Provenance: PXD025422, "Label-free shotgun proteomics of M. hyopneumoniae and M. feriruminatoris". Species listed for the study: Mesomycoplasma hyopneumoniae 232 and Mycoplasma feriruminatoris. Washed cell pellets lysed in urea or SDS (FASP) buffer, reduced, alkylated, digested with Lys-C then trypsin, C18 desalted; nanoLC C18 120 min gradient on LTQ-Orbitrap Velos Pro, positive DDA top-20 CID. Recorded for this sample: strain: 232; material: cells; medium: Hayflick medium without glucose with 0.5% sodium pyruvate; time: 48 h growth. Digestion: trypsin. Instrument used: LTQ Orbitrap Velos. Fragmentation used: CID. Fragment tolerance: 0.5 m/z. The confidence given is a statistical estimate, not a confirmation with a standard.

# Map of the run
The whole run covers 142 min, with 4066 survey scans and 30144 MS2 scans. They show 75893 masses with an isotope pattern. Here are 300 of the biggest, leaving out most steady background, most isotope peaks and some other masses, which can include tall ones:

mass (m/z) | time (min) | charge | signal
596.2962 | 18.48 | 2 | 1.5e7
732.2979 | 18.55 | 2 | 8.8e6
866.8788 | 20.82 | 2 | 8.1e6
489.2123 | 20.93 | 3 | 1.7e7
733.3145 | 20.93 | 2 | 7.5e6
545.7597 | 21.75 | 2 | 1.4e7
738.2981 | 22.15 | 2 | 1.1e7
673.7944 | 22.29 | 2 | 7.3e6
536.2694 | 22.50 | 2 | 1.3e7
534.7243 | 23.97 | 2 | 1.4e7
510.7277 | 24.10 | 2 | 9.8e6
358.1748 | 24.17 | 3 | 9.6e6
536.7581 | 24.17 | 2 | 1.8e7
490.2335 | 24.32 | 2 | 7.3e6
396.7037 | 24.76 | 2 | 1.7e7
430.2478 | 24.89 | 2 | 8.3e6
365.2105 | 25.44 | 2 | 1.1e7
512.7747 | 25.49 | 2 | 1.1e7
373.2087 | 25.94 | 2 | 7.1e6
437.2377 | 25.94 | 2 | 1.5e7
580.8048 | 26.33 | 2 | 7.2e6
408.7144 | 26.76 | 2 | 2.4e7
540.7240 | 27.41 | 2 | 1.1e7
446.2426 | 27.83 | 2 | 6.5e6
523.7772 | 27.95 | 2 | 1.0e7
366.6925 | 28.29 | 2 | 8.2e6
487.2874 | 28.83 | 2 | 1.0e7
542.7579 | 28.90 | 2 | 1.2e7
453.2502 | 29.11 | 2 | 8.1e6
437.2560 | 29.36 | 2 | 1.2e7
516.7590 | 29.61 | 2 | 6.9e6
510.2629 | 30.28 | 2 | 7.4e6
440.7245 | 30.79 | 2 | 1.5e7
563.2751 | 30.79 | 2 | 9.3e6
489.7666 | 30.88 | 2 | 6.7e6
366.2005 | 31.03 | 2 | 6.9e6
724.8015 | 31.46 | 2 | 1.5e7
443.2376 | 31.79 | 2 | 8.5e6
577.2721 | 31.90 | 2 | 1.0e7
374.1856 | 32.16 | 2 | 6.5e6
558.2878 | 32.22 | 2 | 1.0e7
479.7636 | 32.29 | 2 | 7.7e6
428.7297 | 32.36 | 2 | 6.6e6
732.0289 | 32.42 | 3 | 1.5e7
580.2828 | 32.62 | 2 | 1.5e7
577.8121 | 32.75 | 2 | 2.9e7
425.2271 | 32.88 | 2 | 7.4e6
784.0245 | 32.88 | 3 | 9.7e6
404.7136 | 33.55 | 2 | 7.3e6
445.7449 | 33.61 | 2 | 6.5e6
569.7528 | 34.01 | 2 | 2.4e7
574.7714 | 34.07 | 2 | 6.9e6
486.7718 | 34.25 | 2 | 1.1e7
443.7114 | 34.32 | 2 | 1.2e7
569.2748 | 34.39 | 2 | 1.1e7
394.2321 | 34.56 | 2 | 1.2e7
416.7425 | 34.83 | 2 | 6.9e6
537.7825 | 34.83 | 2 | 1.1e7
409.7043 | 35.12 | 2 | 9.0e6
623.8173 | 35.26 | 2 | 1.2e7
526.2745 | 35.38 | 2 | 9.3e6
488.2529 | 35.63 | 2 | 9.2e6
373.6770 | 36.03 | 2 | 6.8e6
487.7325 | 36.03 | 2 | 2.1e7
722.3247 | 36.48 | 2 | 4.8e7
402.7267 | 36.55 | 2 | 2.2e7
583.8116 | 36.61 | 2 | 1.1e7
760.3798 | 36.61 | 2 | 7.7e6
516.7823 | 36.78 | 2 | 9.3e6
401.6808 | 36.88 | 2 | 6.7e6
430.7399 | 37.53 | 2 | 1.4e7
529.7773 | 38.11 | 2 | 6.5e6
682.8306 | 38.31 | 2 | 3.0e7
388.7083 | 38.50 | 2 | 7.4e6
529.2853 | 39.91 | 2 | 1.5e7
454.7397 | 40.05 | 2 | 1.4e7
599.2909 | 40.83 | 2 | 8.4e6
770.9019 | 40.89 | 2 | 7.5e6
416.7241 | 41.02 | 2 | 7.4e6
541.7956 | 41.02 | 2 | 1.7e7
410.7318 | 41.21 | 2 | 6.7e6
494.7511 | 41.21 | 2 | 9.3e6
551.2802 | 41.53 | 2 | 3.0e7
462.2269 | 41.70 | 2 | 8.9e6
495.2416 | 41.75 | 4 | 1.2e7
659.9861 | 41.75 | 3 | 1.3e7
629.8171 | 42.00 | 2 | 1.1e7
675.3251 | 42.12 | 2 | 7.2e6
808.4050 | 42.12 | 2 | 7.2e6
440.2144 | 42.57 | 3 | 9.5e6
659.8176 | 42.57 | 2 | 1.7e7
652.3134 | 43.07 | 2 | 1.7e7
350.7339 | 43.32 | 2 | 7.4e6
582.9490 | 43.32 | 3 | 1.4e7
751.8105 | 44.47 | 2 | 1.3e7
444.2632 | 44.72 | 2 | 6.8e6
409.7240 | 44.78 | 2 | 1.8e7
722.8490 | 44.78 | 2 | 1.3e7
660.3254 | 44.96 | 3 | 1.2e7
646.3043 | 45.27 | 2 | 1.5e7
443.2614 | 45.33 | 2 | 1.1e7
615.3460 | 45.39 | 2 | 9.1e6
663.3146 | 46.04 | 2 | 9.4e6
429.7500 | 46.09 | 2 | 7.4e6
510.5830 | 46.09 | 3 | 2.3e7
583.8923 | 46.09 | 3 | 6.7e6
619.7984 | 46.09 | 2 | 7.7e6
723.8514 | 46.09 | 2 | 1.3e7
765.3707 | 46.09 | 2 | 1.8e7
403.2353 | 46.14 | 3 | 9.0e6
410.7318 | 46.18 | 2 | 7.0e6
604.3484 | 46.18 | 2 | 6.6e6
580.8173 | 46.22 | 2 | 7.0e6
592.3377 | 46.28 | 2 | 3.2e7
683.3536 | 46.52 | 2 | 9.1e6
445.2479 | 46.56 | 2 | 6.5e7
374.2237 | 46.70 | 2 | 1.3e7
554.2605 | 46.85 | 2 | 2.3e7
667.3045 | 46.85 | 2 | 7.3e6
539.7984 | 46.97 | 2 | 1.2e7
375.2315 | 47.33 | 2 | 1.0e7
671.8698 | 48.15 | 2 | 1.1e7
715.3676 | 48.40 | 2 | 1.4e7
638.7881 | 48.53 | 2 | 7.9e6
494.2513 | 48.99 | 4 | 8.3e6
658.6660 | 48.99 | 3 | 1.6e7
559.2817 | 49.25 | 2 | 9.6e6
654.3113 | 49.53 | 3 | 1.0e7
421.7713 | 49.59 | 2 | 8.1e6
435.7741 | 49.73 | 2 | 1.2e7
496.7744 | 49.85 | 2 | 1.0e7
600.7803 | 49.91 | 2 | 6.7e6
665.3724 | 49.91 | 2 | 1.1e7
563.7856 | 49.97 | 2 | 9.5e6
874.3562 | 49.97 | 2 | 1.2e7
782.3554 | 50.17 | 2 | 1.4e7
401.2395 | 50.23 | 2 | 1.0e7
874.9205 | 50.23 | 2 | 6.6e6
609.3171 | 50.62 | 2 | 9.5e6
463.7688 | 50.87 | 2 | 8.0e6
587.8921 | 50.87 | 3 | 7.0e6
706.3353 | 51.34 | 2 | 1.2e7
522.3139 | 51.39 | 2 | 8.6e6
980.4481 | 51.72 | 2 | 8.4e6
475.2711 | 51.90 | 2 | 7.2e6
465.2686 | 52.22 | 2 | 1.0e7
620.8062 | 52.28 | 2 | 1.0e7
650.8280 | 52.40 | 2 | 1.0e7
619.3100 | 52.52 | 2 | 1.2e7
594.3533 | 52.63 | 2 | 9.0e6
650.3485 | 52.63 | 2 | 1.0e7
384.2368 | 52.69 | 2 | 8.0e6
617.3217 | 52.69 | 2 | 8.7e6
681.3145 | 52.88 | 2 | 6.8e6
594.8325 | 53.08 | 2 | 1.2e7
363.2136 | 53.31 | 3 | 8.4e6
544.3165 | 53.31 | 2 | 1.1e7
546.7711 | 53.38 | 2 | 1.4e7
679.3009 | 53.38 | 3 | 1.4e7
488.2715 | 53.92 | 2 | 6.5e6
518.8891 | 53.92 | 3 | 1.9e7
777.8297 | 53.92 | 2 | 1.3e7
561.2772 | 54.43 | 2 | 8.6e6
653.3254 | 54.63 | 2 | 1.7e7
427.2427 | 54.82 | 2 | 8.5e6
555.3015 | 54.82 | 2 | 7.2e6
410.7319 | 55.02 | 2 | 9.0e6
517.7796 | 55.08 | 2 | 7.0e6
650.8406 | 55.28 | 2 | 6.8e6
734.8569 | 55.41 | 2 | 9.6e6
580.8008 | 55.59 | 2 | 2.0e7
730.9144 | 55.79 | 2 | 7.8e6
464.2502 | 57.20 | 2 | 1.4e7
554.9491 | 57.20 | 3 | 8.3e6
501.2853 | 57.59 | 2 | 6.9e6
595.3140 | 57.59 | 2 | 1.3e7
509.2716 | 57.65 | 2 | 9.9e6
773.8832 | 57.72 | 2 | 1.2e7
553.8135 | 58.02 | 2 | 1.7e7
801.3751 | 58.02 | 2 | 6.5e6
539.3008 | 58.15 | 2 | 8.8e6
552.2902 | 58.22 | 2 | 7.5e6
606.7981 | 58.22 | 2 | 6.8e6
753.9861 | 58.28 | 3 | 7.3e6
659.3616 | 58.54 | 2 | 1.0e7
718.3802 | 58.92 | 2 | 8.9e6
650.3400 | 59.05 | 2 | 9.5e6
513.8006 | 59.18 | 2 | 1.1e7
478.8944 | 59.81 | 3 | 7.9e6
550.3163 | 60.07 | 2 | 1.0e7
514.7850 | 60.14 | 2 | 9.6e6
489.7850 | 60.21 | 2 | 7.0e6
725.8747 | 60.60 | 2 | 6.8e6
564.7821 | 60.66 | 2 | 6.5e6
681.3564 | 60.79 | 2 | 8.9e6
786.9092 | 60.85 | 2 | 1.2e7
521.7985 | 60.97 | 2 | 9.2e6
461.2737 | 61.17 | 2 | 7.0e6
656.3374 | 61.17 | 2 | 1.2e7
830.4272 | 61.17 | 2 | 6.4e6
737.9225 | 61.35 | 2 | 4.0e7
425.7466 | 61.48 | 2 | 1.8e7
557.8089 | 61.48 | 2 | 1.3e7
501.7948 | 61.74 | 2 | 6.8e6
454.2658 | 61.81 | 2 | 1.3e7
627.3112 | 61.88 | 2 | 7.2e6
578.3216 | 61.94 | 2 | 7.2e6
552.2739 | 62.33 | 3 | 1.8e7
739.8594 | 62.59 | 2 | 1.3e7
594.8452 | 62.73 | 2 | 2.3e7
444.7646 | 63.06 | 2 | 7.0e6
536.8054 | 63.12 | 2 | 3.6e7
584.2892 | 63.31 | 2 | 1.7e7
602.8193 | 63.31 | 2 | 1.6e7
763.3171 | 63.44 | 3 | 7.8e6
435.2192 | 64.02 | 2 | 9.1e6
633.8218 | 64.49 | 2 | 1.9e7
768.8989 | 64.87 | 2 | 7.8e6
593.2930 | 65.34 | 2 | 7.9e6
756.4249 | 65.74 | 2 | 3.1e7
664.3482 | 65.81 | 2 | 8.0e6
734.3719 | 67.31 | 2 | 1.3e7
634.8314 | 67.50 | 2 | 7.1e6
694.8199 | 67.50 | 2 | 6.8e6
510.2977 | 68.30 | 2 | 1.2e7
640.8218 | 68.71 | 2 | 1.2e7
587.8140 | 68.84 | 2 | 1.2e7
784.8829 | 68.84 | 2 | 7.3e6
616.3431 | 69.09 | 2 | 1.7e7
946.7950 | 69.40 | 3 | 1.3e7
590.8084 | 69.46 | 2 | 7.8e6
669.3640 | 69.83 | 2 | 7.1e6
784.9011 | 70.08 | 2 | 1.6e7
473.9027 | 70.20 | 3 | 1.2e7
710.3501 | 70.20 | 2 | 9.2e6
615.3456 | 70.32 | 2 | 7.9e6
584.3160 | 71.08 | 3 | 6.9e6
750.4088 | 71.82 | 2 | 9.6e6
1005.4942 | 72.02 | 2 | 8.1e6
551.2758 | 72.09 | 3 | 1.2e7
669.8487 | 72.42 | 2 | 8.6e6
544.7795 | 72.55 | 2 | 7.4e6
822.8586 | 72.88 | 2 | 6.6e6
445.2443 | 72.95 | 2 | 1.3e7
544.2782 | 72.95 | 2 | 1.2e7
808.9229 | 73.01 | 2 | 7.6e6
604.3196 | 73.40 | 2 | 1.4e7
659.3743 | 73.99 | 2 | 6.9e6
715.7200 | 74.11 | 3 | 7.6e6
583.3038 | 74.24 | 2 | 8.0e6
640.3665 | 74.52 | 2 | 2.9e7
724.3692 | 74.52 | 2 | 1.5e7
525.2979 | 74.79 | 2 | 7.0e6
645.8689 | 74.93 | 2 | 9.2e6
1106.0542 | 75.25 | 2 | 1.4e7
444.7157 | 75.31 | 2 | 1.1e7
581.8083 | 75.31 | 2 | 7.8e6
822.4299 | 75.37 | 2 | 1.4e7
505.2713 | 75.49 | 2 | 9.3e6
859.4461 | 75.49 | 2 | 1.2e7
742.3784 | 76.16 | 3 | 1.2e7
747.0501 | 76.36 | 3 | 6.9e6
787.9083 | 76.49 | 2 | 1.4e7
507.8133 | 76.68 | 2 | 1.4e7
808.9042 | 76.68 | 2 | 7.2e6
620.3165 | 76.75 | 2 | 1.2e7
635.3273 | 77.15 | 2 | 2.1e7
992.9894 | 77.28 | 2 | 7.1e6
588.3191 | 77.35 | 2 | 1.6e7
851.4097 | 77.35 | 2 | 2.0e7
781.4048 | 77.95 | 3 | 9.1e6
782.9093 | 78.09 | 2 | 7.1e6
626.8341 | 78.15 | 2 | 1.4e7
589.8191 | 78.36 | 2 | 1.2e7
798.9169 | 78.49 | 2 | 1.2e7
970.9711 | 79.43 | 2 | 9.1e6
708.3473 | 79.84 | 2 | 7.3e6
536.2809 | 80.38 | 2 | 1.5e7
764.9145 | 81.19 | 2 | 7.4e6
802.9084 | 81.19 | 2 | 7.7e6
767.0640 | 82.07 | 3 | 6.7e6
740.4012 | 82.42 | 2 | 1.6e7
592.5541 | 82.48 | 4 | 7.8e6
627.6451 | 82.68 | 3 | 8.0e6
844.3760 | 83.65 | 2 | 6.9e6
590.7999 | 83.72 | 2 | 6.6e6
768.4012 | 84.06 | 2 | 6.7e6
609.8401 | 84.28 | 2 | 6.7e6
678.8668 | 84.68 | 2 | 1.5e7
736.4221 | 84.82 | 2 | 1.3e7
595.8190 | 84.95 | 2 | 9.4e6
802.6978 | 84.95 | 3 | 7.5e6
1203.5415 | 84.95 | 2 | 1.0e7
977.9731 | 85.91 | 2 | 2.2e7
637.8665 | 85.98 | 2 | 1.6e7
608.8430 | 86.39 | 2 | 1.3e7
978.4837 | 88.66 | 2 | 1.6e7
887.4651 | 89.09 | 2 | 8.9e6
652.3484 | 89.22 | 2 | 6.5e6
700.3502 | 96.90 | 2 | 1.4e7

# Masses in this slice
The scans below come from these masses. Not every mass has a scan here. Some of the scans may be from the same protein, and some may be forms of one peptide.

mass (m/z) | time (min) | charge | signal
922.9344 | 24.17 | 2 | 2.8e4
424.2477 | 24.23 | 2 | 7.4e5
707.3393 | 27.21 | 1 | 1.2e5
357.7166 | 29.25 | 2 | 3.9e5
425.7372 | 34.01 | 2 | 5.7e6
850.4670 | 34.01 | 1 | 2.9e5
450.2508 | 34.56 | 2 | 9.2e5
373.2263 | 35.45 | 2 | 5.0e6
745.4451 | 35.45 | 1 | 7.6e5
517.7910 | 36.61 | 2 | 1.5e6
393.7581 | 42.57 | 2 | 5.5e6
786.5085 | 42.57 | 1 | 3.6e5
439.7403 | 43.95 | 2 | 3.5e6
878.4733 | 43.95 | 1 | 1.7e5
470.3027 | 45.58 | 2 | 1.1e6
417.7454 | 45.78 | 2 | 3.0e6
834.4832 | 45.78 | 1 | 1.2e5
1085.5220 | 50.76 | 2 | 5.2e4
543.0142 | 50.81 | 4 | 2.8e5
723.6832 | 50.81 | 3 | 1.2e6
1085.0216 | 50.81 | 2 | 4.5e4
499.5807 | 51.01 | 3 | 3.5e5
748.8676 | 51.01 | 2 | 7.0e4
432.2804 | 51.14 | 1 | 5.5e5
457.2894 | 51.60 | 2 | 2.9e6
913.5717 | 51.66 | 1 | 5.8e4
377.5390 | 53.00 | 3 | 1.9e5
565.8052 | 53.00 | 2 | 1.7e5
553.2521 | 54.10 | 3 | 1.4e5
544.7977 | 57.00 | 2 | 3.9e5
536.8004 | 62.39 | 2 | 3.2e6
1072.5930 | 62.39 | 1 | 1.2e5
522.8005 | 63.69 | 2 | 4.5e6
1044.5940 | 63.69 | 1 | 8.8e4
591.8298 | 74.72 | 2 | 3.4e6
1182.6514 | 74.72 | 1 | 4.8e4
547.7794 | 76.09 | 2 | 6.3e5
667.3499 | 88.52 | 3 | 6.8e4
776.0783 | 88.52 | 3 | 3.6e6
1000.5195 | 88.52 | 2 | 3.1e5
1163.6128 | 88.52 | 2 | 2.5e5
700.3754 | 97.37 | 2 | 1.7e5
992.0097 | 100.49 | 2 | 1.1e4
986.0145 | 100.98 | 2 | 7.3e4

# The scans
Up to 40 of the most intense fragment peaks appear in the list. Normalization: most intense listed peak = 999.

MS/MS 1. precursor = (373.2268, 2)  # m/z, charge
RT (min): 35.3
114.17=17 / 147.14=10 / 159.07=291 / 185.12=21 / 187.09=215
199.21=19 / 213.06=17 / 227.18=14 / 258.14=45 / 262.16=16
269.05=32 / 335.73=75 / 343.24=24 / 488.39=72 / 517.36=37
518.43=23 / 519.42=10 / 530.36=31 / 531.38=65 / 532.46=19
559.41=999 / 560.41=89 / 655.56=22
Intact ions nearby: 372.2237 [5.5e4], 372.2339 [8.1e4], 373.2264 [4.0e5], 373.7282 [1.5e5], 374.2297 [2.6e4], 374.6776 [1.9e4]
Leading candidate: SVAIIDK
Posterior probability: 0.95
Source protein: L-lactate dehydrogenase (ldh, P0C0J2, Mesomycoplasma hyopneumoniae)
Assignments:
y1 147.14
y2 262.16
y4 488.39
y5 559.41
b2 187.09
b3 258.14
a2 159.07
a4 343.24
y5 M+1 560.41

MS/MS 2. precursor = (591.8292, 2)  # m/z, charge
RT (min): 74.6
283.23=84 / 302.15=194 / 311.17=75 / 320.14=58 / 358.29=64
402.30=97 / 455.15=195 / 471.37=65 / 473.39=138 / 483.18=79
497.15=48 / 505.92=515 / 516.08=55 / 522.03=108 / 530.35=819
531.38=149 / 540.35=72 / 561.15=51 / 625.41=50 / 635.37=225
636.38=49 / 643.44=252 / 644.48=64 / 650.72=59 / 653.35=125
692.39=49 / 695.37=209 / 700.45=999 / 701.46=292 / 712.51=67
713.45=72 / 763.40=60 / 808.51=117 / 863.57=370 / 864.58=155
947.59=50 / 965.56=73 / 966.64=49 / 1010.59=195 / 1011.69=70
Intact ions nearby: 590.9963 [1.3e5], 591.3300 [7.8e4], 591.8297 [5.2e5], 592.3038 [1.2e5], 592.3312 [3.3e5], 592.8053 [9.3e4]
Leading candidate: ATFYGIGAAIAK
Posterior probability: 0.99
Source protein: L-lactate dehydrogenase (ldh, P0C0J2, Mesomycoplasma hyopneumoniae)
Assignments:
y4 402.30
y5 473.39
y6 530.35
y7 643.44
y8 700.45
y9 863.57
y10 1010.59
y10²⁺ 505.92
b3 320.14
b4 483.18
b5 540.35
b6 653.35
b10 965.56
b3-H2O 302.15
b6-H2O 635.37
b7-H2O 692.39
b8-H2O 763.40
b10-H2O 947.59
y6 M+1 531.38
b6-H2O M+1 636.38
y7 M+1 644.48
y8 M+1 701.46
y9 M+1 864.58
b10 M+1 966.64
y10 M+1 1011.69

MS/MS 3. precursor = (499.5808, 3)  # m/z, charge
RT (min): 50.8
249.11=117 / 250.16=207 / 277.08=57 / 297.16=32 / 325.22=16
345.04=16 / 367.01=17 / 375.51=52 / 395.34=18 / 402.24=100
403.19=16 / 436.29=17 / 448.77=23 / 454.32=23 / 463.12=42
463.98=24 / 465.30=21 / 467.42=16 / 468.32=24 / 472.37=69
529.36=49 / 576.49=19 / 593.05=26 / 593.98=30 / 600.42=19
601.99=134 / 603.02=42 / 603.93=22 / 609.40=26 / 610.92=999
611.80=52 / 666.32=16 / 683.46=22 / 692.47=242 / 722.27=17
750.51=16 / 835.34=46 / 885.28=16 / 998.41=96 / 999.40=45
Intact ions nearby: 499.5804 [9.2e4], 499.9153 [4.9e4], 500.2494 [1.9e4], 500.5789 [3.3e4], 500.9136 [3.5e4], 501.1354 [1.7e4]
Leading candidate: LYYNHSGYPGGLR
Posterior probability: 0.99
Source protein: Large ribosomal subunit protein uL13 (rplM, Q5ZZN5, Mesomycoplasma hyopneumoniae)
Assignments:
y4 402.24
y5²⁺ 250.16
y9²⁺ 472.37
y10²⁺ 529.36
y11²⁺ 610.92
y12²⁺ 692.47
b2 277.08
b7 835.34
b8 998.41
y11-H2O²⁺ 601.99
y12-H2O²⁺ 683.46
a2 249.11
y4 M+1 403.19
b8 M+1 999.40

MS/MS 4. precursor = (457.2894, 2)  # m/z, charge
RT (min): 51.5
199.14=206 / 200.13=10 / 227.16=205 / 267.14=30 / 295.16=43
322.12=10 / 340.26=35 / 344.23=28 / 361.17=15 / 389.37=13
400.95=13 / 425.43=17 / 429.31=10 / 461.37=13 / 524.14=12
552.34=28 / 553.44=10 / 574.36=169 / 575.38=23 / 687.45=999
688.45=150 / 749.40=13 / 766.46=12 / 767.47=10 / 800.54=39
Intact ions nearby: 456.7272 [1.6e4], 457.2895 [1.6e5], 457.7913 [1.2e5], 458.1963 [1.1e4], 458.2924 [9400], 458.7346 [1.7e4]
Leading candidate: IIIINAEK
Posterior probability: 0.99
Source protein: Large ribosomal subunit protein uL13 (rplM, Q5ZZN5, Mesomycoplasma hyopneumoniae)
Assignments:
y5 574.36
y6 687.45
y6²⁺ 344.23
y7 800.54
b2 227.16
b3 340.26
a2 199.14
y5 M+1 575.38
y6 M+1 688.45

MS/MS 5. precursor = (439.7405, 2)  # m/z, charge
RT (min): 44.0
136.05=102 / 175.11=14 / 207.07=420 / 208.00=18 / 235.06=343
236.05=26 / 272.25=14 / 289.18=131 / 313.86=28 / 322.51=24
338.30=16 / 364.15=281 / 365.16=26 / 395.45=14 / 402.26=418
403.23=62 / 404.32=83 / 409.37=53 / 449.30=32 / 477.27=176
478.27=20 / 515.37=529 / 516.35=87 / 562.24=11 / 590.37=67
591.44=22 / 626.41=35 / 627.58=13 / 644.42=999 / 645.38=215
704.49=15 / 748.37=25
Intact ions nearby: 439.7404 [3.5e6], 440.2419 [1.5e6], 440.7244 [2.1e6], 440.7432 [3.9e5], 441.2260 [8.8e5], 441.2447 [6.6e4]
Leading candidate: AYEIINR
Posterior probability: 0.99
Source protein: L-lactate dehydrogenase (ldh, P0C0J2, Mesomycoplasma hyopneumoniae)
Assignments:
y1 175.11
y2 289.18
y3 402.26
y4 515.37
y5 644.42
y6²⁺ 404.32
b2 235.06
b3 364.15
b4 477.27
b5 590.37
y5-H2O 626.41
y5-H2O²⁺ 313.86
a2 207.07
a4 449.30
immonium Y 136.05
b3 M+1 365.16
y3 M+1 403.23
b4 M+1 478.27
y4 M+1 516.35
b5 M+1 591.44
y5-H2O M+1 627.58
y5 M+1 645.38

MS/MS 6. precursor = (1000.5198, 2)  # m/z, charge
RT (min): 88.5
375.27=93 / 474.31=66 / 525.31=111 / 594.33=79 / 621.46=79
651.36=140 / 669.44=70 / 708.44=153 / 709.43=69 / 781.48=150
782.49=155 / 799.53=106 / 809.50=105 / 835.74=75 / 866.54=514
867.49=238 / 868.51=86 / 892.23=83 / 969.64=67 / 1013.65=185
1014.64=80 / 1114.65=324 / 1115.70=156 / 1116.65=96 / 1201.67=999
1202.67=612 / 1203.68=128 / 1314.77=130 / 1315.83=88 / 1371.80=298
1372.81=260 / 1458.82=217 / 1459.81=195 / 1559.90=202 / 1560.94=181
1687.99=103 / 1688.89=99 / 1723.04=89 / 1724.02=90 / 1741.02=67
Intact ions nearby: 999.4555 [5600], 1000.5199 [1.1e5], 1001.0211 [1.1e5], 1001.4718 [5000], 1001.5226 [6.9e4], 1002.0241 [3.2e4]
Leading candidate: QAIQTSGISTFGTSFVDIK
Posterior probability: 0.99
Source protein: Large ribosomal subunit protein bL9 (rplI, Q5ZZP2, Mesomycoplasma hyopneumoniae)
Assignments:
y3 375.27
y4 474.31
y5 621.46
y6 708.44
y7 809.50
y8 866.54
y9 1013.65
y10 1114.65
y11 1201.67
y12 1314.77
y13 1371.80
y14 1458.82
y15 1559.90
y16 1687.99
b8 799.53
b17 1741.02
y16-H2O²⁺ 835.74
y17-H2O²⁺ 892.23
b5-NH3 525.31
b7-NH3 669.44
b8-H2O 781.48
b8-NH3 782.49
b10-H2O 969.64
b17-H2O 1723.04
y6 M+1 709.43
y8 M+1 867.49
y9 M+1 1014.64
y10 M+1 1115.70
y11 M+1 1202.67
y12 M+1 1315.83
y13 M+1 1372.81
y14 M+1 1459.81
y15 M+1 1560.94
y16 M+1 1688.89
b17-H2O M+1 1724.02

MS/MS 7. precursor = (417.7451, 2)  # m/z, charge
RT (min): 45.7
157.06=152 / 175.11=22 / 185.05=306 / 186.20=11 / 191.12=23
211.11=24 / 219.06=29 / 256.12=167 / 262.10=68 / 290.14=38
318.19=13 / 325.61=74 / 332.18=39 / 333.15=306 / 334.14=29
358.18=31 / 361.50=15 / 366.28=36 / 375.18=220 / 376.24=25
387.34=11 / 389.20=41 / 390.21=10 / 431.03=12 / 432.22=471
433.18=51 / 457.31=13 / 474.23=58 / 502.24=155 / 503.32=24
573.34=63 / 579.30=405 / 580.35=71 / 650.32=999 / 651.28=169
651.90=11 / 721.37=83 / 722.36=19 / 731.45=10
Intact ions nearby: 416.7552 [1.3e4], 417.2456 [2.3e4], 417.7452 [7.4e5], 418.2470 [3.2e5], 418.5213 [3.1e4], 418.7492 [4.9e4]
Leading candidate: LAAFVASR
Posterior probability: 0.99
Source protein: Large ribosomal subunit protein uL13 (rplM, Q5ZZN5, Mesomycoplasma hyopneumoniae)
Assignments:
y1 175.11
y2 262.10
y3 333.15
y4 432.22
y5 579.30
y5²⁺ 290.14
y6 650.32
y6²⁺ 325.61
y7 721.37
b2 185.05
b3 256.12
b5 502.24
b6 573.34
a4 375.18
a5 474.23
a2 or y1-H2O 157.06
y4 M+1 433.18
b5 M+1 503.32
y5 M+1 580.35
y6 M+1 651.28
y7 M+1 722.36

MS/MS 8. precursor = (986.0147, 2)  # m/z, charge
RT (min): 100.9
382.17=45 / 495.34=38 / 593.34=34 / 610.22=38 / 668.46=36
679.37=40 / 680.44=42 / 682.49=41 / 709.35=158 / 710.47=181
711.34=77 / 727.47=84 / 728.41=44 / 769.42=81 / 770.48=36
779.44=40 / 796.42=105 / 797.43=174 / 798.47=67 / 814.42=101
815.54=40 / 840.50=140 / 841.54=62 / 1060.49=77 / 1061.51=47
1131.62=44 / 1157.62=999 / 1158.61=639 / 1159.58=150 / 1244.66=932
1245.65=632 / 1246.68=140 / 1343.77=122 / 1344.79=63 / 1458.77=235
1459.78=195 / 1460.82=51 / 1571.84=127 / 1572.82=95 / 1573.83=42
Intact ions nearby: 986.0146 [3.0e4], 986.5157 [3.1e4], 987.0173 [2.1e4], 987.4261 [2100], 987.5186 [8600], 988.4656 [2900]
Leading candidate: ANTIIDVSPGYATNFLFK
Posterior probability: 0.99
Source protein: Large ribosomal subunit protein bL9 (rplI, Q5ZZP2, Mesomycoplasma hyopneumoniae)
Assignments:
y5 668.46
y6 769.42
y7 840.50
y9 1060.49
y10 1157.62
y11 1244.66
y12 1343.77
y13 1458.77
y14 1571.84
b7 727.47
b8 814.42
b11 1131.62
b4-H2O 382.17
b5-H2O 495.34
b6-H2O 610.22
b7-H2O 709.35
b7-NH3 710.47
b8-H2O 796.42
b8-NH3 797.43
b7-NH3 M+1 711.34
b7 M+1 728.41
y6 M+1 770.48
b8-NH3 M+1 798.47
b8 M+1 815.54
y7 M+1 841.54
y9 M+1 1061.51
y10 M+1 1158.61
y11 M+1 1245.65
y12 M+1 1344.79
y13 M+1 1459.78
y14 M+1 1572.82

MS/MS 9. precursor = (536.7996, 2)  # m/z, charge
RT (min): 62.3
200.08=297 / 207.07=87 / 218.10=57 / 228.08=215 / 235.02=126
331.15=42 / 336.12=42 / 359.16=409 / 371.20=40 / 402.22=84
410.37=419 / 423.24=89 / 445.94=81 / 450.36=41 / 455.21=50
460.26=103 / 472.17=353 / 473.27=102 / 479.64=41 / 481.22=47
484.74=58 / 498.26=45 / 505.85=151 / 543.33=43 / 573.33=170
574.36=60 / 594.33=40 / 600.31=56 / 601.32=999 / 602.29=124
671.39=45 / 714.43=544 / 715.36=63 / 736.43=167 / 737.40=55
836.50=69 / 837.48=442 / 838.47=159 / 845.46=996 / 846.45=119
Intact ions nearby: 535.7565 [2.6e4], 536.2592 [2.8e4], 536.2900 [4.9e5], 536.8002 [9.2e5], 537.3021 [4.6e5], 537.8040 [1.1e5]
Leading candidate: NIMIAGANLR
Posterior probability: 0.99
Source protein: L-lactate dehydrogenase (ldh, P0C0J2, Mesomycoplasma hyopneumoniae)
Assignments:
y3 402.22
y4 473.27
y6 601.32
y7 714.43
y8 845.46
y8²⁺ 423.24
b2 228.08
b3 359.16
b4 472.17
b5 543.33
b6 600.31
b7 671.39
a2 200.08
a3 331.15
y6 M+1 602.29
y7 M+1 715.36
y8 M+1 846.45

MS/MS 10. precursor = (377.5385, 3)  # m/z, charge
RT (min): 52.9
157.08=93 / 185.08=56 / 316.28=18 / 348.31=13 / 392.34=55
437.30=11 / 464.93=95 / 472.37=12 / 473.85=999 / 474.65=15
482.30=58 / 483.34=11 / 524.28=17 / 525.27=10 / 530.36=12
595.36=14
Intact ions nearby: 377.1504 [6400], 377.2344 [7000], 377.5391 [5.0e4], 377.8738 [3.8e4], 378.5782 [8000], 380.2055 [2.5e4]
Leading candidate: AIYGMIPHTK
Posterior probability: 0.99
Source protein: Large ribosomal subunit protein uL13 (rplM, Q5ZZN5, Mesomycoplasma hyopneumoniae)
Assignments:
y4 482.30
y5 595.36
y7²⁺ 392.34
y8²⁺ 473.85
b2 185.08
y8-H2O²⁺ 464.93
a2 157.08
y4 M+1 483.34

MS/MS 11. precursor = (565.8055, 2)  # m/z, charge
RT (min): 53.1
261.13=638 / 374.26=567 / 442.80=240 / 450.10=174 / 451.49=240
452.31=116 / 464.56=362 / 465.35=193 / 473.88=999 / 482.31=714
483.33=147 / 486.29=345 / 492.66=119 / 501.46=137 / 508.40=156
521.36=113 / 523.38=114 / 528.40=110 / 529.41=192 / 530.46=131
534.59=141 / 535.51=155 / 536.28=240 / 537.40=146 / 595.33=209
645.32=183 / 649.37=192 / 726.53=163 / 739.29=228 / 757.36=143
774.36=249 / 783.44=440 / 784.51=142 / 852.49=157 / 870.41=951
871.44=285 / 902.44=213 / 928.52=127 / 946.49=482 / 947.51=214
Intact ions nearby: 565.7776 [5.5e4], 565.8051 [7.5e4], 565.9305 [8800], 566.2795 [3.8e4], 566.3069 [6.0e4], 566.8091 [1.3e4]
Same neutral mass as scan 10, at another charge and at about the same time. Shared peaks include scan 10's y4, y5 and y8²⁺.
Leading candidate: AIYGMIPHTK
Posterior probability: 0.99
Source protein: Large ribosomal subunit protein uL13 (rplM, Q5ZZN5, Mesomycoplasma hyopneumoniae)
Assignments:
y4 482.31
y5 595.33
y6 726.53
y7 783.44
y8 946.49
y8²⁺ 473.88
b5 536.28
b6 649.37
y8-H2O 928.52
y4 M+1 483.33
y7 M+1 784.51
y8 M+1 947.51

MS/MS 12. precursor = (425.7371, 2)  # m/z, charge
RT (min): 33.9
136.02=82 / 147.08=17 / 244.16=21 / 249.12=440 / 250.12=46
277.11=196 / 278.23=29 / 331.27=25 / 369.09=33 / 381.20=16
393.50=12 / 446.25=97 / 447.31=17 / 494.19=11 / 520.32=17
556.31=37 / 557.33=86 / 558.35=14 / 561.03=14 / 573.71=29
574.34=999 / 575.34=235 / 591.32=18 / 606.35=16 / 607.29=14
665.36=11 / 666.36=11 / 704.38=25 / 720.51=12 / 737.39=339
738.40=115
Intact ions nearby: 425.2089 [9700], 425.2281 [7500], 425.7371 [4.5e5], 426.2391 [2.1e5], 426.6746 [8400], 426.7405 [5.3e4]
Leading candidate: IYQDAIK
Posterior probability: 0.99
Source protein: L-lactate dehydrogenase (ldh, P0C0J2, Mesomycoplasma hyopneumoniae)
Assignments:
y3 331.27
y4 446.25
y5 574.34
y6 737.39
y6²⁺ 369.09
b2 277.11
b5 591.32
b6 704.38
y5-H2O 556.31
y5-NH3 557.33
a2 249.12
immonium Y 136.02
y4 M+1 447.31
y5-NH3 M+1 558.35
y5 M+1 575.34
y6 M+1 738.40

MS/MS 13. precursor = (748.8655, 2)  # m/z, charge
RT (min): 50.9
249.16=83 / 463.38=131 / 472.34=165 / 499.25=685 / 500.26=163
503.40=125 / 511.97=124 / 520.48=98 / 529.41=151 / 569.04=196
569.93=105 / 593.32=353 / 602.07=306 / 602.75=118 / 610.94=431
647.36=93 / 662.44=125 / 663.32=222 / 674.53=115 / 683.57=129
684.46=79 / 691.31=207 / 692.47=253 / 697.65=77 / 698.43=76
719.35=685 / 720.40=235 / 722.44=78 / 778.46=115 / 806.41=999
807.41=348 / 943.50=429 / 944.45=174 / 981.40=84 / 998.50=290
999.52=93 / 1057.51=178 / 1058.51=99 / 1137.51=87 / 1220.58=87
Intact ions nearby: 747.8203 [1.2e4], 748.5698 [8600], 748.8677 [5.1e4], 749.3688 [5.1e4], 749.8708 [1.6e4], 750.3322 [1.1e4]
The same neutral mass as scan 3, at another charge and at about the same time. Recurring here: scan 3's b8, y9²⁺, y10²⁺, y11²⁺ and y12²⁺.
Leading candidate: LYYNHSGYPGGLR
Posterior probability: 0.99
Source protein: Large ribosomal subunit protein uL13 (rplM, Q5ZZN5, Mesomycoplasma hyopneumoniae)
Assignments:
y5 499.25
y6 662.44
y7 719.35
y8 806.41
y9 943.50
y9²⁺ 472.34
y10 1057.51
y10²⁺ 529.41
y11 1220.58
y11²⁺ 610.94
y12²⁺ 692.47
b5 691.31
b6 778.46
b8 998.50
y9-H2O²⁺ 463.38
y10-H2O²⁺ 520.48
b8-NH3 981.40
a2 249.16
a5 663.32
y5 M+1 500.26
y7 M+1 720.40
y8 M+1 807.41
y9 M+1 944.45
b8 M+1 999.52
y10 M+1 1058.51

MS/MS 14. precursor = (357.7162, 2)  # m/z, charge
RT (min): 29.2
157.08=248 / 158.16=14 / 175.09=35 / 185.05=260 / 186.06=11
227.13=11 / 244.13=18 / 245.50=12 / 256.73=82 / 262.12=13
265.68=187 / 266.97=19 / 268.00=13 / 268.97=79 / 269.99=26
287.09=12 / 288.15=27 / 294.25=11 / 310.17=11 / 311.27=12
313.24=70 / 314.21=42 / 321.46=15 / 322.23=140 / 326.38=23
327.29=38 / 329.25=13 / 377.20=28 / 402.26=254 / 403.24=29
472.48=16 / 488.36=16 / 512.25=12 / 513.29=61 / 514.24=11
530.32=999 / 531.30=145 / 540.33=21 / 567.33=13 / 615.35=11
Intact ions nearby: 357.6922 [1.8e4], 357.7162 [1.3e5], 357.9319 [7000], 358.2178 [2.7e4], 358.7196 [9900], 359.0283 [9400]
Relative to scan 9, this peptide measures about 358.17 Da lighter. Shared peaks include that scan's y3. Moved by the same mass: that scan's b5 to 185.05 (b2 here), b7 to 313.24 (b4 here).
Leading candidate: IAGANLR
Posterior probability: 0.95
Source protein: L-lactate dehydrogenase (ldh, P0C0J2, Mesomycoplasma hyopneumoniae)
Assignments:
y1 175.09
y2 288.15
y3 402.26
y5 530.32
y5²⁺ 265.68
b2 185.05
b4 313.24
b6 540.33
y5-NH3 513.29
y1-H2O or a2 157.08
y3 M+1 403.24
y5-NH3 M+1 514.24
y5 M+1 531.30

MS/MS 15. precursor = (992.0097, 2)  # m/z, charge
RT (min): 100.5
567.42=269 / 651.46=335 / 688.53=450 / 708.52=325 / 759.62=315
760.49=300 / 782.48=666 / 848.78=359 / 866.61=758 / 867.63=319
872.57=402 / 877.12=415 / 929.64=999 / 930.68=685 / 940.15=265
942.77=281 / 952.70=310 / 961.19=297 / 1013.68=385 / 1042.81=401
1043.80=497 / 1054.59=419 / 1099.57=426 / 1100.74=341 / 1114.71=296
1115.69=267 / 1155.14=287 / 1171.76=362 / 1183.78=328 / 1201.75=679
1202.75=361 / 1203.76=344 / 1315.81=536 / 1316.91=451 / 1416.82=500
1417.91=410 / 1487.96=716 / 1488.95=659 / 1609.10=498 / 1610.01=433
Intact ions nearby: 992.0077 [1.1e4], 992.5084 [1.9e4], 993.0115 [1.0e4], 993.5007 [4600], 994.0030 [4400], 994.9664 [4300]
Relative to scan 6, this peptide measures about 17.02 Da lighter. The peaks in common include scan 6's y6, y8, y9, y10 and y11. Moved by the same mass: scan 6's b8 to 782.48.
Leading candidate: [Gln->pyro-Glu]-QAIQTSGISTFGTSFVDIK
Posterior probability: 0.90
Source protein: Large ribosomal subunit protein bL9 (rplI, Q5ZZP2, Mesomycoplasma hyopneumoniae)
Assignments:
y6 708.52
y8 866.61
y9 1013.68
y10 1114.71
y11 1201.75
b8 782.48
b7-H2O 651.46
y8 M+1 867.63
y11 M+1 1202.75

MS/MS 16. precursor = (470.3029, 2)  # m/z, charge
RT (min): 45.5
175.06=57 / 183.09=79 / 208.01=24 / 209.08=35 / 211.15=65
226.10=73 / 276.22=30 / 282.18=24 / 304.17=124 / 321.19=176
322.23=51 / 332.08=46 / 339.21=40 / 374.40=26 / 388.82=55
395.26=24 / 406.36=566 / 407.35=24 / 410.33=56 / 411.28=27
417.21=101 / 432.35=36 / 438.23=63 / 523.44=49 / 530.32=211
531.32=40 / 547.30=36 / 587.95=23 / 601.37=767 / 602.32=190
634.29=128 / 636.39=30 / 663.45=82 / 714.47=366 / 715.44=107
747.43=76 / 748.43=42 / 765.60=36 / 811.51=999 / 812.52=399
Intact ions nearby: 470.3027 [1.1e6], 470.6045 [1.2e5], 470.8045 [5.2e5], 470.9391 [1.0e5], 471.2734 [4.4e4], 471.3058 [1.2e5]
Leading candidate: KPIALLER
Posterior probability: 0.99
Source protein: Large ribosomal subunit protein uL13 (rplM, Q5ZZN5, Mesomycoplasma hyopneumoniae)
Assignments:
y1 175.06
y2 304.17
y3 417.21
y4 530.32
y5 601.37
y6 714.47
y7 811.51
y7²⁺ 406.36
b2 226.10
b3 339.21
b4 410.33
b5 523.44
b6 636.39
b7 765.60
b2-NH3 209.08
b3-H2O 321.19
b7-H2O 747.43
y4 M+1 531.32
y5 M+1 602.32
y6 M+1 715.44
y7 M+1 812.52

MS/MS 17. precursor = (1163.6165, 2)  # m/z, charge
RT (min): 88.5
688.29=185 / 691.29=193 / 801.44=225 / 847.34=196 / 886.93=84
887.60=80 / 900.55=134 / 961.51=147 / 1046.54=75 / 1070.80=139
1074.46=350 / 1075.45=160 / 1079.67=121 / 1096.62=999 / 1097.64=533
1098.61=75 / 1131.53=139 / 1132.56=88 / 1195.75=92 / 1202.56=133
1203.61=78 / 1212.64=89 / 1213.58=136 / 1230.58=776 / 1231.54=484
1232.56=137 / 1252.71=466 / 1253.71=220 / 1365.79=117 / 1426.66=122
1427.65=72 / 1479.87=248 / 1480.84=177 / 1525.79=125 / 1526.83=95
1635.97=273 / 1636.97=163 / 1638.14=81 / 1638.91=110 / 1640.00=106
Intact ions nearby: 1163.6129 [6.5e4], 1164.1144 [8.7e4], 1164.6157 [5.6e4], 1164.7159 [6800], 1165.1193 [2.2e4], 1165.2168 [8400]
Leading candidate: GEYGFHGVNIGVPVVLGANGIEK
Posterior probability: 0.99
Source protein: L-lactate dehydrogenase (ldh, P0C0J2, Mesomycoplasma hyopneumoniae)
Assignments:
y7 688.29
y8 801.44
y9 900.55
y11 1096.62
y12 1195.75
y13 1252.71
y14 1365.79
y15 1479.87
y17 1635.97
y18²⁺ 886.93
y21²⁺ 1070.80
b6 691.29
b8 847.34
b9 961.51
b10 1074.46
b11 1131.53
b12 1230.58
b14 1426.66
b15 1525.79
b16 1638.91
y11-NH3 1079.67
b12-H2O 1212.64
b12-NH3 1213.58
a10 1046.54
a12 1202.56
b10 M+1 1075.45
y11 M+1 1097.64
b11 M+1 1132.56
b12 M+1 1231.54
y13 M+1 1253.71
b14 M+1 1427.65
y15 M+1 1480.84
b15 M+1 1526.83
y17 M+1 1636.97
b16 M+1 1640.00

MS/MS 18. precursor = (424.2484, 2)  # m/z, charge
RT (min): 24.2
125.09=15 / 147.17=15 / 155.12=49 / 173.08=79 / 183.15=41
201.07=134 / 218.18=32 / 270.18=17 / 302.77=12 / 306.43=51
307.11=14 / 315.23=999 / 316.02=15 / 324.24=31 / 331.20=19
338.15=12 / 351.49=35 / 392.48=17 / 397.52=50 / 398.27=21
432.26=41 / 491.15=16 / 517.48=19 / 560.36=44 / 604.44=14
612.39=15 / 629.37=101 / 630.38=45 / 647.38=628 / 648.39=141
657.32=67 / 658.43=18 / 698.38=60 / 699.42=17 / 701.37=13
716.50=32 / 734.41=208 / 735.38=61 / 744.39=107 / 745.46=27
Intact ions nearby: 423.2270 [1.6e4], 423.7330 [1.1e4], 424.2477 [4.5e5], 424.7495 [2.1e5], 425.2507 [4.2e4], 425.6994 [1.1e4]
Leading candidate: LSSQTIAK
Posterior probability: 0.99
Source protein: Large ribosomal subunit protein bL9 (rplI, Q5ZZP2, Mesomycoplasma hyopneumoniae)
Assignments:
y1 147.17
y2 218.18
y3 331.20
y4 432.26
y5 560.36
y6 647.38
y6²⁺ 324.24
y7 734.41
b2 201.07
b7 701.37
y6-H2O 629.37
y6-H2O²⁺ 315.23
y7-H2O 716.50
b2-H2O 183.15
b4-H2O 398.27
a2 173.08
y6 M+1 648.39
y7 M+1 735.38

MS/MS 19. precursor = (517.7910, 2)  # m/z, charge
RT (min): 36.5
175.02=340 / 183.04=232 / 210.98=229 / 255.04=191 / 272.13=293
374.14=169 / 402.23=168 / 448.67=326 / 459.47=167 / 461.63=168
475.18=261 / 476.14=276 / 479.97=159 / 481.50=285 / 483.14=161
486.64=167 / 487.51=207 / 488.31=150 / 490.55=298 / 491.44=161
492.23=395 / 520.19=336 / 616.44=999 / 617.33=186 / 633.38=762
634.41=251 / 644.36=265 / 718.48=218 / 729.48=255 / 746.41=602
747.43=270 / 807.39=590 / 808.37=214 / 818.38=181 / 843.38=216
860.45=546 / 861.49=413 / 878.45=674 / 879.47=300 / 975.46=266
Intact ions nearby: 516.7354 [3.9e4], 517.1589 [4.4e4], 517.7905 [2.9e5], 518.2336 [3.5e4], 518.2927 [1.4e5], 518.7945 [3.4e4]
Against scan 5, the neutral mass is about 156.10 Da heavier. The peaks in common include that scan's y1, y3 and y5. Shifted by that mass: that scan's b3 to 520.19 (b4 here), b4 to 633.38 (b5 here), b5 to 746.41 (b6 here).
Leading candidate: RAYEIINR
Posterior probability: 0.99
Source protein: L-lactate dehydrogenase (ldh, P0C0J2, Mesomycoplasma hyopneumoniae)
Assignments:
y1 175.02
y3 402.23
y5 644.36
y6 807.39
y7 878.45
b4 520.19
b5 633.38
b6 746.41
b7 860.45
y2-NH3 272.13
b3-NH3 374.14
b6-NH3 729.48
b7-NH3 843.38
b5 M+1 634.41
b6 M+1 747.43
y6 M+1 808.37
y7 M+1 879.47

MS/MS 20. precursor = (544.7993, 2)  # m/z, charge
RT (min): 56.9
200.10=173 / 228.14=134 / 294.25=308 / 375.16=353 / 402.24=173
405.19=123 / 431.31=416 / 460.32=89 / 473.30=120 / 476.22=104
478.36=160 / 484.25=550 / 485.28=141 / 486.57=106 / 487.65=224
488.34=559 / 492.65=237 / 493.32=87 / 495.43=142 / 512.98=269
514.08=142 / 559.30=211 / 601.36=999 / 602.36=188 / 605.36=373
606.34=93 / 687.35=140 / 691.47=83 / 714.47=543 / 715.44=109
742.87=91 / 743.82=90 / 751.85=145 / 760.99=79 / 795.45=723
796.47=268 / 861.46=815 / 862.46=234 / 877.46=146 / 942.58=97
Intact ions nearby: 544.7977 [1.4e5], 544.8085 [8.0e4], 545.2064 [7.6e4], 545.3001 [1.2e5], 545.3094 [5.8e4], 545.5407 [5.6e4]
Against scan 9, this peptide measures about 16.00 Da heavier. The peaks in common include scan 9's b2, y3, y4, y6 and y7. Moved by the same mass: that scan's b3 to 375.16, b4 to 488.34, b5 to 559.30, b7 to 687.35, y8 to 861.46.
Leading candidate: NIM[Oxidation]IAGANLR
Posterior probability: 0.99
Source protein: L-lactate dehydrogenase (ldh, P0C0J2, Mesomycoplasma hyopneumoniae)
Assignments:
y3 402.24
y4 473.30
y6 601.36
y7 714.47
y8 861.46
y8²⁺ 431.31
b2 228.14
b3 375.16
b4 488.34
b5 559.30
b7 687.35
a2 200.10
a4 460.32
y6 M+1 602.36
y7 M+1 715.44
y8 M+1 862.46

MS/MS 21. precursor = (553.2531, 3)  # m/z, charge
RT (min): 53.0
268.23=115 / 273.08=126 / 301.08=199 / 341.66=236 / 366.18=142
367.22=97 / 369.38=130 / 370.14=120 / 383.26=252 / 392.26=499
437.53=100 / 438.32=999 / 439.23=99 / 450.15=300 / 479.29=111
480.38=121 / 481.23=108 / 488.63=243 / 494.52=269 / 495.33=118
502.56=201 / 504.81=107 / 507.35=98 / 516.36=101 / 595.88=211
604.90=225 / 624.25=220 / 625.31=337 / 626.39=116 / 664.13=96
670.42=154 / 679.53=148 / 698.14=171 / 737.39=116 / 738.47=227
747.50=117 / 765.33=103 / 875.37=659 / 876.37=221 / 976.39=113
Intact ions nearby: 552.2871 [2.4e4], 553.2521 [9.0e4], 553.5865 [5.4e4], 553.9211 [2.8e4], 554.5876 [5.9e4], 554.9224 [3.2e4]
Leading candidate: HYPHFTPNVDMGDK
Posterior probability: 0.99
Source protein: Large ribosomal subunit protein uL13 (rplM, Q5ZZN5, Mesomycoplasma hyopneumoniae)
Assignments:
y4 450.15
y6 664.13
y8 875.37
y8²⁺ 438.32
y9 976.39
y12²⁺ 679.53
b2 301.08
b4²⁺ 268.23
b5²⁺ 341.66
b6²⁺ 392.26
b10²⁺ 604.90
b13³⁺ 504.81
b6-H2O 765.33
b10-H2O²⁺ 595.88
b13-H2O²⁺ 747.50
a2 273.08
y9²⁺ or b8-H2O²⁺ 488.63
b11²⁺ or y12-H2O²⁺ 670.42
y8 M+1 876.37

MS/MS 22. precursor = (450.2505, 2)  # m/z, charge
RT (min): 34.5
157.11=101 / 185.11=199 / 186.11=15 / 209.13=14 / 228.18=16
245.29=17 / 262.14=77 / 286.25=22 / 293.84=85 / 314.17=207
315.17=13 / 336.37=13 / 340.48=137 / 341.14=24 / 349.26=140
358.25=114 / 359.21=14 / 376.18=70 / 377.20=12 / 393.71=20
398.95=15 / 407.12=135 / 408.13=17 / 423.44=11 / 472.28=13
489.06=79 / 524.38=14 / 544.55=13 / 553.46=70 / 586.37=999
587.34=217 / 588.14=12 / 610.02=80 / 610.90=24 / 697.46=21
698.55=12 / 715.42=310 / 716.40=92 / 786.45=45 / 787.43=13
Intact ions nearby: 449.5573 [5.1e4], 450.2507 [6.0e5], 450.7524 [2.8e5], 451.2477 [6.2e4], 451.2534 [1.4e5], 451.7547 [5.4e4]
Leading candidate: LAEPLNSR
Posterior probability: 0.99
Source protein: Large ribosomal subunit protein bL9 (rplI, Q5ZZP2, Mesomycoplasma hyopneumoniae)
Assignments:
y2 262.14
y3 376.18
y5 586.37
y5²⁺ 293.84
y6 715.42
y7 786.45
b2 185.11
b3 314.17
y6-H2O²⁺ 349.26
a3 286.25
a2 or y1-H2O 157.11
y6²⁺ or y3-H2O 358.25
y3 M+1 377.20
y5 M+1 587.34
y6 M+1 716.40
y7 M+1 787.43

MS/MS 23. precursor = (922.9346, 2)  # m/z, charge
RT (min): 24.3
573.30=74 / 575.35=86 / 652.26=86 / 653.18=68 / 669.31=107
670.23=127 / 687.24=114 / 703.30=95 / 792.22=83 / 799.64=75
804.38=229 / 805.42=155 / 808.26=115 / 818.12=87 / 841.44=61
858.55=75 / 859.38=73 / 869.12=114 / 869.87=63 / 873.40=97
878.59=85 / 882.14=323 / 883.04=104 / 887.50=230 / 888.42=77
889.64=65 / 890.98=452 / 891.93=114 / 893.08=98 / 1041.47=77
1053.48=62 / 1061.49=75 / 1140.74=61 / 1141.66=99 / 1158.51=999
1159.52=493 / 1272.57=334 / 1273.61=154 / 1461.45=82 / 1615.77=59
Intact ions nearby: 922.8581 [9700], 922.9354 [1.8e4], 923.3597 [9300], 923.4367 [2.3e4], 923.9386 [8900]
Leading candidate: TQTNQNPEQTQTETPK
Posterior probability: 0.90
Source protein: Immunoglobulin-blocking virulence protein (mhp639, Q5ZZR8, Mesomycoplasma hyopneumoniae)
Assignments:
y5 575.35
y6 703.30
y7 804.38
y9 1061.49
y10 1158.51
y11 1272.57
y14 1615.77
y14²⁺ 808.26
b5 573.30
b6 687.24
b9 1041.47
b6-H2O 669.31
b6-NH3 670.23
y10 M+1 1159.52
y11 M+1 1273.61

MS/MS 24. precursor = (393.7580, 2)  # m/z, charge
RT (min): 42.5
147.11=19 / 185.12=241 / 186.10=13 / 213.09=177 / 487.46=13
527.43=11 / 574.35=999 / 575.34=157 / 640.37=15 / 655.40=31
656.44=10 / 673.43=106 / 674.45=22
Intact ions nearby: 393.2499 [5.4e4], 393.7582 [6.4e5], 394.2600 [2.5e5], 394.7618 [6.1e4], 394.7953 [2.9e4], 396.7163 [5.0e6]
Leading candidate: IVSNIIK
Posterior probability: 0.95
Source protein: L-lactate dehydrogenase (ldh, P0C0J2, Mesomycoplasma hyopneumoniae)
Assignments:
y1 147.11
y5 574.35
y6 673.43
b2 213.09
b6 640.37
y6-H2O 655.40
a2 185.12
y5 M+1 575.34
y6 M+1 674.45

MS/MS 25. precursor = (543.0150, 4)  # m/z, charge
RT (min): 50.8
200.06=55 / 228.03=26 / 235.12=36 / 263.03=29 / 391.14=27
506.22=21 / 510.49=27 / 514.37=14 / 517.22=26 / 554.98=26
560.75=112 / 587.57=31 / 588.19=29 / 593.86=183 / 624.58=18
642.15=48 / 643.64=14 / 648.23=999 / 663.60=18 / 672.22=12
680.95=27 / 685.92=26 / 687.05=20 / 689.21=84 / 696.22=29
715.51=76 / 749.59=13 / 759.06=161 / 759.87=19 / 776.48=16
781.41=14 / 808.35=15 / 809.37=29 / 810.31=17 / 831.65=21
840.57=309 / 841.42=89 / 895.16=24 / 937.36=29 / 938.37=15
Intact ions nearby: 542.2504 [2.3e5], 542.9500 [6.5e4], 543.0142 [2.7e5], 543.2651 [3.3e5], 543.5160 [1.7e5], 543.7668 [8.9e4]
Leading candidate: NLYVYSGSEHPHLGQNPEK
Posterior probability: 0.99
Source protein: Large ribosomal subunit protein uL13 (rplM, Q5ZZN5, Mesomycoplasma hyopneumoniae)
Assignments:
y9²⁺ 510.49
y13²⁺ 715.51
y14²⁺ 759.06
y15²⁺ 840.57
y15³⁺ 560.75
y17³⁺ 648.23
y18³⁺ 685.92
b2 228.03
b3 391.14
a2 200.06
y16³⁺ or b16-H2O³⁺ 593.86

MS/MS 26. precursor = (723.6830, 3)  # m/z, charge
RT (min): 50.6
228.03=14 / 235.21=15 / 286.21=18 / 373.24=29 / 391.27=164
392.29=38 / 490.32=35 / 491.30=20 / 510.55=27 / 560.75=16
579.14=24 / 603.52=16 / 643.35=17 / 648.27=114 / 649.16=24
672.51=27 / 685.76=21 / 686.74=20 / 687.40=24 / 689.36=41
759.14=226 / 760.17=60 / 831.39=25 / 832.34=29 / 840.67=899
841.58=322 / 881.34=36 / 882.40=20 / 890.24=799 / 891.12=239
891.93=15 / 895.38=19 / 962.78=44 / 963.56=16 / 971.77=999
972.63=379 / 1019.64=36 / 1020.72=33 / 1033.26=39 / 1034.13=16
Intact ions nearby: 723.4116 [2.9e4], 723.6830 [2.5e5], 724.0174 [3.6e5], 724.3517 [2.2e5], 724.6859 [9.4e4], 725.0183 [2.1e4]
The same neutral mass as scan 25, at another charge and at about the same time. The peaks in common include scan 25's b3, y9²⁺, y14²⁺, y15²⁺, y17³⁺ and y18³⁺.
Leading candidate: NLYVYSGSEHPHLGQNPEK
Posterior probability: 0.99
Source protein: Large ribosomal subunit protein uL13 (rplM, Q5ZZN5, Mesomycoplasma hyopneumoniae)
Assignments:
y6 672.51
y9 1019.64
y9²⁺ 510.55
y10²⁺ 579.14
y14²⁺ 759.14
y15²⁺ 840.67
y16²⁺ 890.24
y17²⁺ 971.77
y17³⁺ 648.27
y18³⁺ 685.76
b3 391.27
b4 490.32
b3 M+1 392.29

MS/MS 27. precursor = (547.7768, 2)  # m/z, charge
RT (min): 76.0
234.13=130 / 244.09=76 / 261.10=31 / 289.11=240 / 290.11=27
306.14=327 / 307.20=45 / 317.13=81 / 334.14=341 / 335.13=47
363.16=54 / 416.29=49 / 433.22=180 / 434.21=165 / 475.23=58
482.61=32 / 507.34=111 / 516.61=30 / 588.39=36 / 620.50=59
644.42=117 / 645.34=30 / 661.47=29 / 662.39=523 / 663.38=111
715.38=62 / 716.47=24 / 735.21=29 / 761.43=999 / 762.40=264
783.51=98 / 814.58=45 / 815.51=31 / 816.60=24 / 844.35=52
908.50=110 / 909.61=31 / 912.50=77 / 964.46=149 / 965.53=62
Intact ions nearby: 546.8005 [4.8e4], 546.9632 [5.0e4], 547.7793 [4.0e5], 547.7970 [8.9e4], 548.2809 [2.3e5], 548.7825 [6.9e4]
Leading candidate: WFVIDAESK
Posterior probability: 0.90
Source protein: Large ribosomal subunit protein uL13 (rplM, Q5ZZN5, Mesomycoplasma hyopneumoniae)
Assignments:
y2 234.13
y3 363.16
y4 434.21
y6 662.39
y7 761.43
y8 908.50
b2 334.14
b3 433.22
b5 661.47
y4-H2O 416.29
b2-NH3 317.13
b6-NH3 715.38
b7-NH3 844.35
a2 306.14
y6 M+1 663.38
b6-NH3 M+1 716.47
y7 M+1 762.40
y8 M+1 909.61

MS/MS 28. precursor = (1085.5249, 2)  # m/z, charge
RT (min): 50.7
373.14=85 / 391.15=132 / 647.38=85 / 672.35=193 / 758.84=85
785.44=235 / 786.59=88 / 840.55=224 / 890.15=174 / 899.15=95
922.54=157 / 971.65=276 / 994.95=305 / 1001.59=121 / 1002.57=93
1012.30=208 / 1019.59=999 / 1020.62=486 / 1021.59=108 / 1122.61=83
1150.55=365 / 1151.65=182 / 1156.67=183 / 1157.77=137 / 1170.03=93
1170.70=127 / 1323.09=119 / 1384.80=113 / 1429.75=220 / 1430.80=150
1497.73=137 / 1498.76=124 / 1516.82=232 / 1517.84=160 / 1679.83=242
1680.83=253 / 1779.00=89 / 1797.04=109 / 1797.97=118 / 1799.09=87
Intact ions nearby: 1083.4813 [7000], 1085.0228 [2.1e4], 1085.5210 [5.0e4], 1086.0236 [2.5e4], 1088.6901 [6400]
Leading candidate: NLYVYSGSEHPHLGQNPEK selected as M+1
Posterior probability: 0.99
Source protein: Large ribosomal subunit protein uL13 (rplM, Q5ZZN5, Mesomycoplasma hyopneumoniae)
Assignments:
y6 672.35
y7 785.44
y8 922.54
y9 1019.59
y10 1156.67
y13 1429.75
y14 1516.82
y14²⁺ 758.84
y15 1679.83
y15²⁺ 840.55
y17²⁺ 971.65
b3 391.15
b10 1150.55
b12 1384.80
b13 1497.73
b16²⁺ 899.15
b18²⁺ 1012.30
y9-H2O 1001.59
a10 1122.61
y3 or b3-H2O 373.14
y16²⁺ or b16-H2O²⁺ 890.15
y16 or b16-H2O 1779.00
y7 M+1 786.59
y9 M+1 1020.62
b10 M+1 1151.65
y10 M+1 1157.77
y13 M+1 1430.80
y14 M+1 1517.84
y15 M+1 1680.83

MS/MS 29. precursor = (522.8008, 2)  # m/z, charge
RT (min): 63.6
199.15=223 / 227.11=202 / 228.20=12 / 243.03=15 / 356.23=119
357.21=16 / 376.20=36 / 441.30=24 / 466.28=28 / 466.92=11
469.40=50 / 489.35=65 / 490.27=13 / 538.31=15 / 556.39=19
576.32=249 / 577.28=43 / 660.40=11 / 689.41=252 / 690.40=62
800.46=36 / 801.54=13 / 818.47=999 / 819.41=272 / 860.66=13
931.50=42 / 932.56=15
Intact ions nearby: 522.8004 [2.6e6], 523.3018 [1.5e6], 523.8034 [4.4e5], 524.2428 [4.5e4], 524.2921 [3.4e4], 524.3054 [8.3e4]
Leading candidate: IIEISLNDK
Posterior probability: 0.99
Source protein: L-lactate dehydrogenase (ldh, P0C0J2, Mesomycoplasma hyopneumoniae)
Assignments:
y3 376.20
y4 489.35
y5 576.32
y6 689.41
y7 818.47
y8 931.50
y8²⁺ 466.28
b2 227.11
b3 356.23
b4 469.40
b5 556.39
y7-H2O 800.46
b5-H2O 538.31
a2 199.15
a4 441.30
b3 M+1 357.21
y4 M+1 490.27
y5 M+1 577.28
y6 M+1 690.40
y7-H2O M+1 801.54
y7 M+1 819.41
y8 M+1 932.56

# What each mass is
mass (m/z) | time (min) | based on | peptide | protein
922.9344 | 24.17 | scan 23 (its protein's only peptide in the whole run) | TQTNQNPEQTQTETPK | mhp639 (rests on one peptide)
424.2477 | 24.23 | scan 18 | LSSQTIAK | rplI
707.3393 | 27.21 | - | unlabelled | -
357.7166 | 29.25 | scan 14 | IAGANLR | ldh
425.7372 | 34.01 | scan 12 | IYQDAIK | ldh
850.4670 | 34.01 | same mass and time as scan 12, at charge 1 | IYQDAIK | ldh
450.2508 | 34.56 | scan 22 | LAEPLNSR | rplI
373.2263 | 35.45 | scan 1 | SVAIIDK | ldh
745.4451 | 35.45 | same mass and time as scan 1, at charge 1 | SVAIIDK | ldh
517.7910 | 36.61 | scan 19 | RAYEIINR | ldh
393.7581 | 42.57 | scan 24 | IVSNIIK | ldh
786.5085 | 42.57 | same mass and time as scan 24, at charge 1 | IVSNIIK | ldh
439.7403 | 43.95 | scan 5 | AYEIINR | ldh
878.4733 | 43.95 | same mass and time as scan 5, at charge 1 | AYEIINR | ldh
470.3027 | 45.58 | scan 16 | KPIALLER | rplM
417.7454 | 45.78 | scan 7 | LAAFVASR | rplM
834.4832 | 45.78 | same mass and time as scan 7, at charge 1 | LAAFVASR | rplM
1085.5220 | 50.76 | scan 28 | NLYVYSGSEHPHLGQNPEK selected as M+1 | rplM
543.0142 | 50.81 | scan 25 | NLYVYSGSEHPHLGQNPEK | rplM
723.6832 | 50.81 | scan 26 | NLYVYSGSEHPHLGQNPEK | rplM
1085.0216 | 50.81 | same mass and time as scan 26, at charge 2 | NLYVYSGSEHPHLGQNPEK | rplM
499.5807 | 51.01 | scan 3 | LYYNHSGYPGGLR | rplM
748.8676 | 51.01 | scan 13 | LYYNHSGYPGGLR | rplM
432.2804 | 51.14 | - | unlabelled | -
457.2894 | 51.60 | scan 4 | IIIINAEK | rplM
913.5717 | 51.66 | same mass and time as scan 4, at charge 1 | IIIINAEK | rplM
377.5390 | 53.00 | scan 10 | AIYGMIPHTK | rplM
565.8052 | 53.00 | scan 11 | AIYGMIPHTK | rplM
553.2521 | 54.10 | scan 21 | HYPHFTPNVDMGDK | rplM
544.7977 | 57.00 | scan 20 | NIM[Oxidation]IAGANLR | ldh
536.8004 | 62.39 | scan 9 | NIMIAGANLR | ldh
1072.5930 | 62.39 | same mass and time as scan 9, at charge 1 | NIMIAGANLR | ldh
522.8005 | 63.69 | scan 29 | IIEISLNDK | ldh
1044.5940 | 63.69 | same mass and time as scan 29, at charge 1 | IIEISLNDK | ldh
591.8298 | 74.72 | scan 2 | ATFYGIGAAIAK | ldh
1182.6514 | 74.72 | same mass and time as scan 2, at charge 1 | ATFYGIGAAIAK | ldh
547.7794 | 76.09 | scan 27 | WFVIDAESK | rplM
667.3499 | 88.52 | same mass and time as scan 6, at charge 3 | QAIQTSGISTFGTSFVDIK | rplI
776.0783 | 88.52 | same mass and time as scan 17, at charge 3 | GEYGFHGVNIGVPVVLGANGIEK | ldh
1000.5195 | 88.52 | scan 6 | QAIQTSGISTFGTSFVDIK | rplI
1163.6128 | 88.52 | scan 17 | GEYGFHGVNIGVPVVLGANGIEK | ldh
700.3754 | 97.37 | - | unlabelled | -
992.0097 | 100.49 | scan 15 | [Gln->pyro-Glu]-QAIQTSGISTFGTSFVDIK | rplI
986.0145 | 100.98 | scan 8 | ANTIIDVSPGYATNFLFK | rplI

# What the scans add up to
- Scans 1, 2, 5, 9, 12, 14, 17, 19, 20, 24 and 29: 10 peptides of L-lactate dehydrogenase (ldh, P0C0J2, Mesomycoplasma hyopneumoniae). These scans cover residues 219-226, 229-247, 251-292 and 300-313 of its 315 residues.
- Scans 3, 4, 7, 10, 11, 13, 16, 21, 25, 26, 27 and 28: 8 peptides of Large ribosomal subunit protein uL13 (rplM, Q5ZZN5, Mesomycoplasma hyopneumoniae). These scans cover residues 16-24, 29-36, 41-62, 74-86, 97-114 and 122-140 of its 144 residues.
- Scans 6, 8, 15, 18 and 22: 4 peptides of Large ribosomal subunit protein bL9 (rplI, Q5ZZP2, Mesomycoplasma hyopneumoniae). These scans cover residues 14-31, 34-41 and 110-136 of its 145 residues.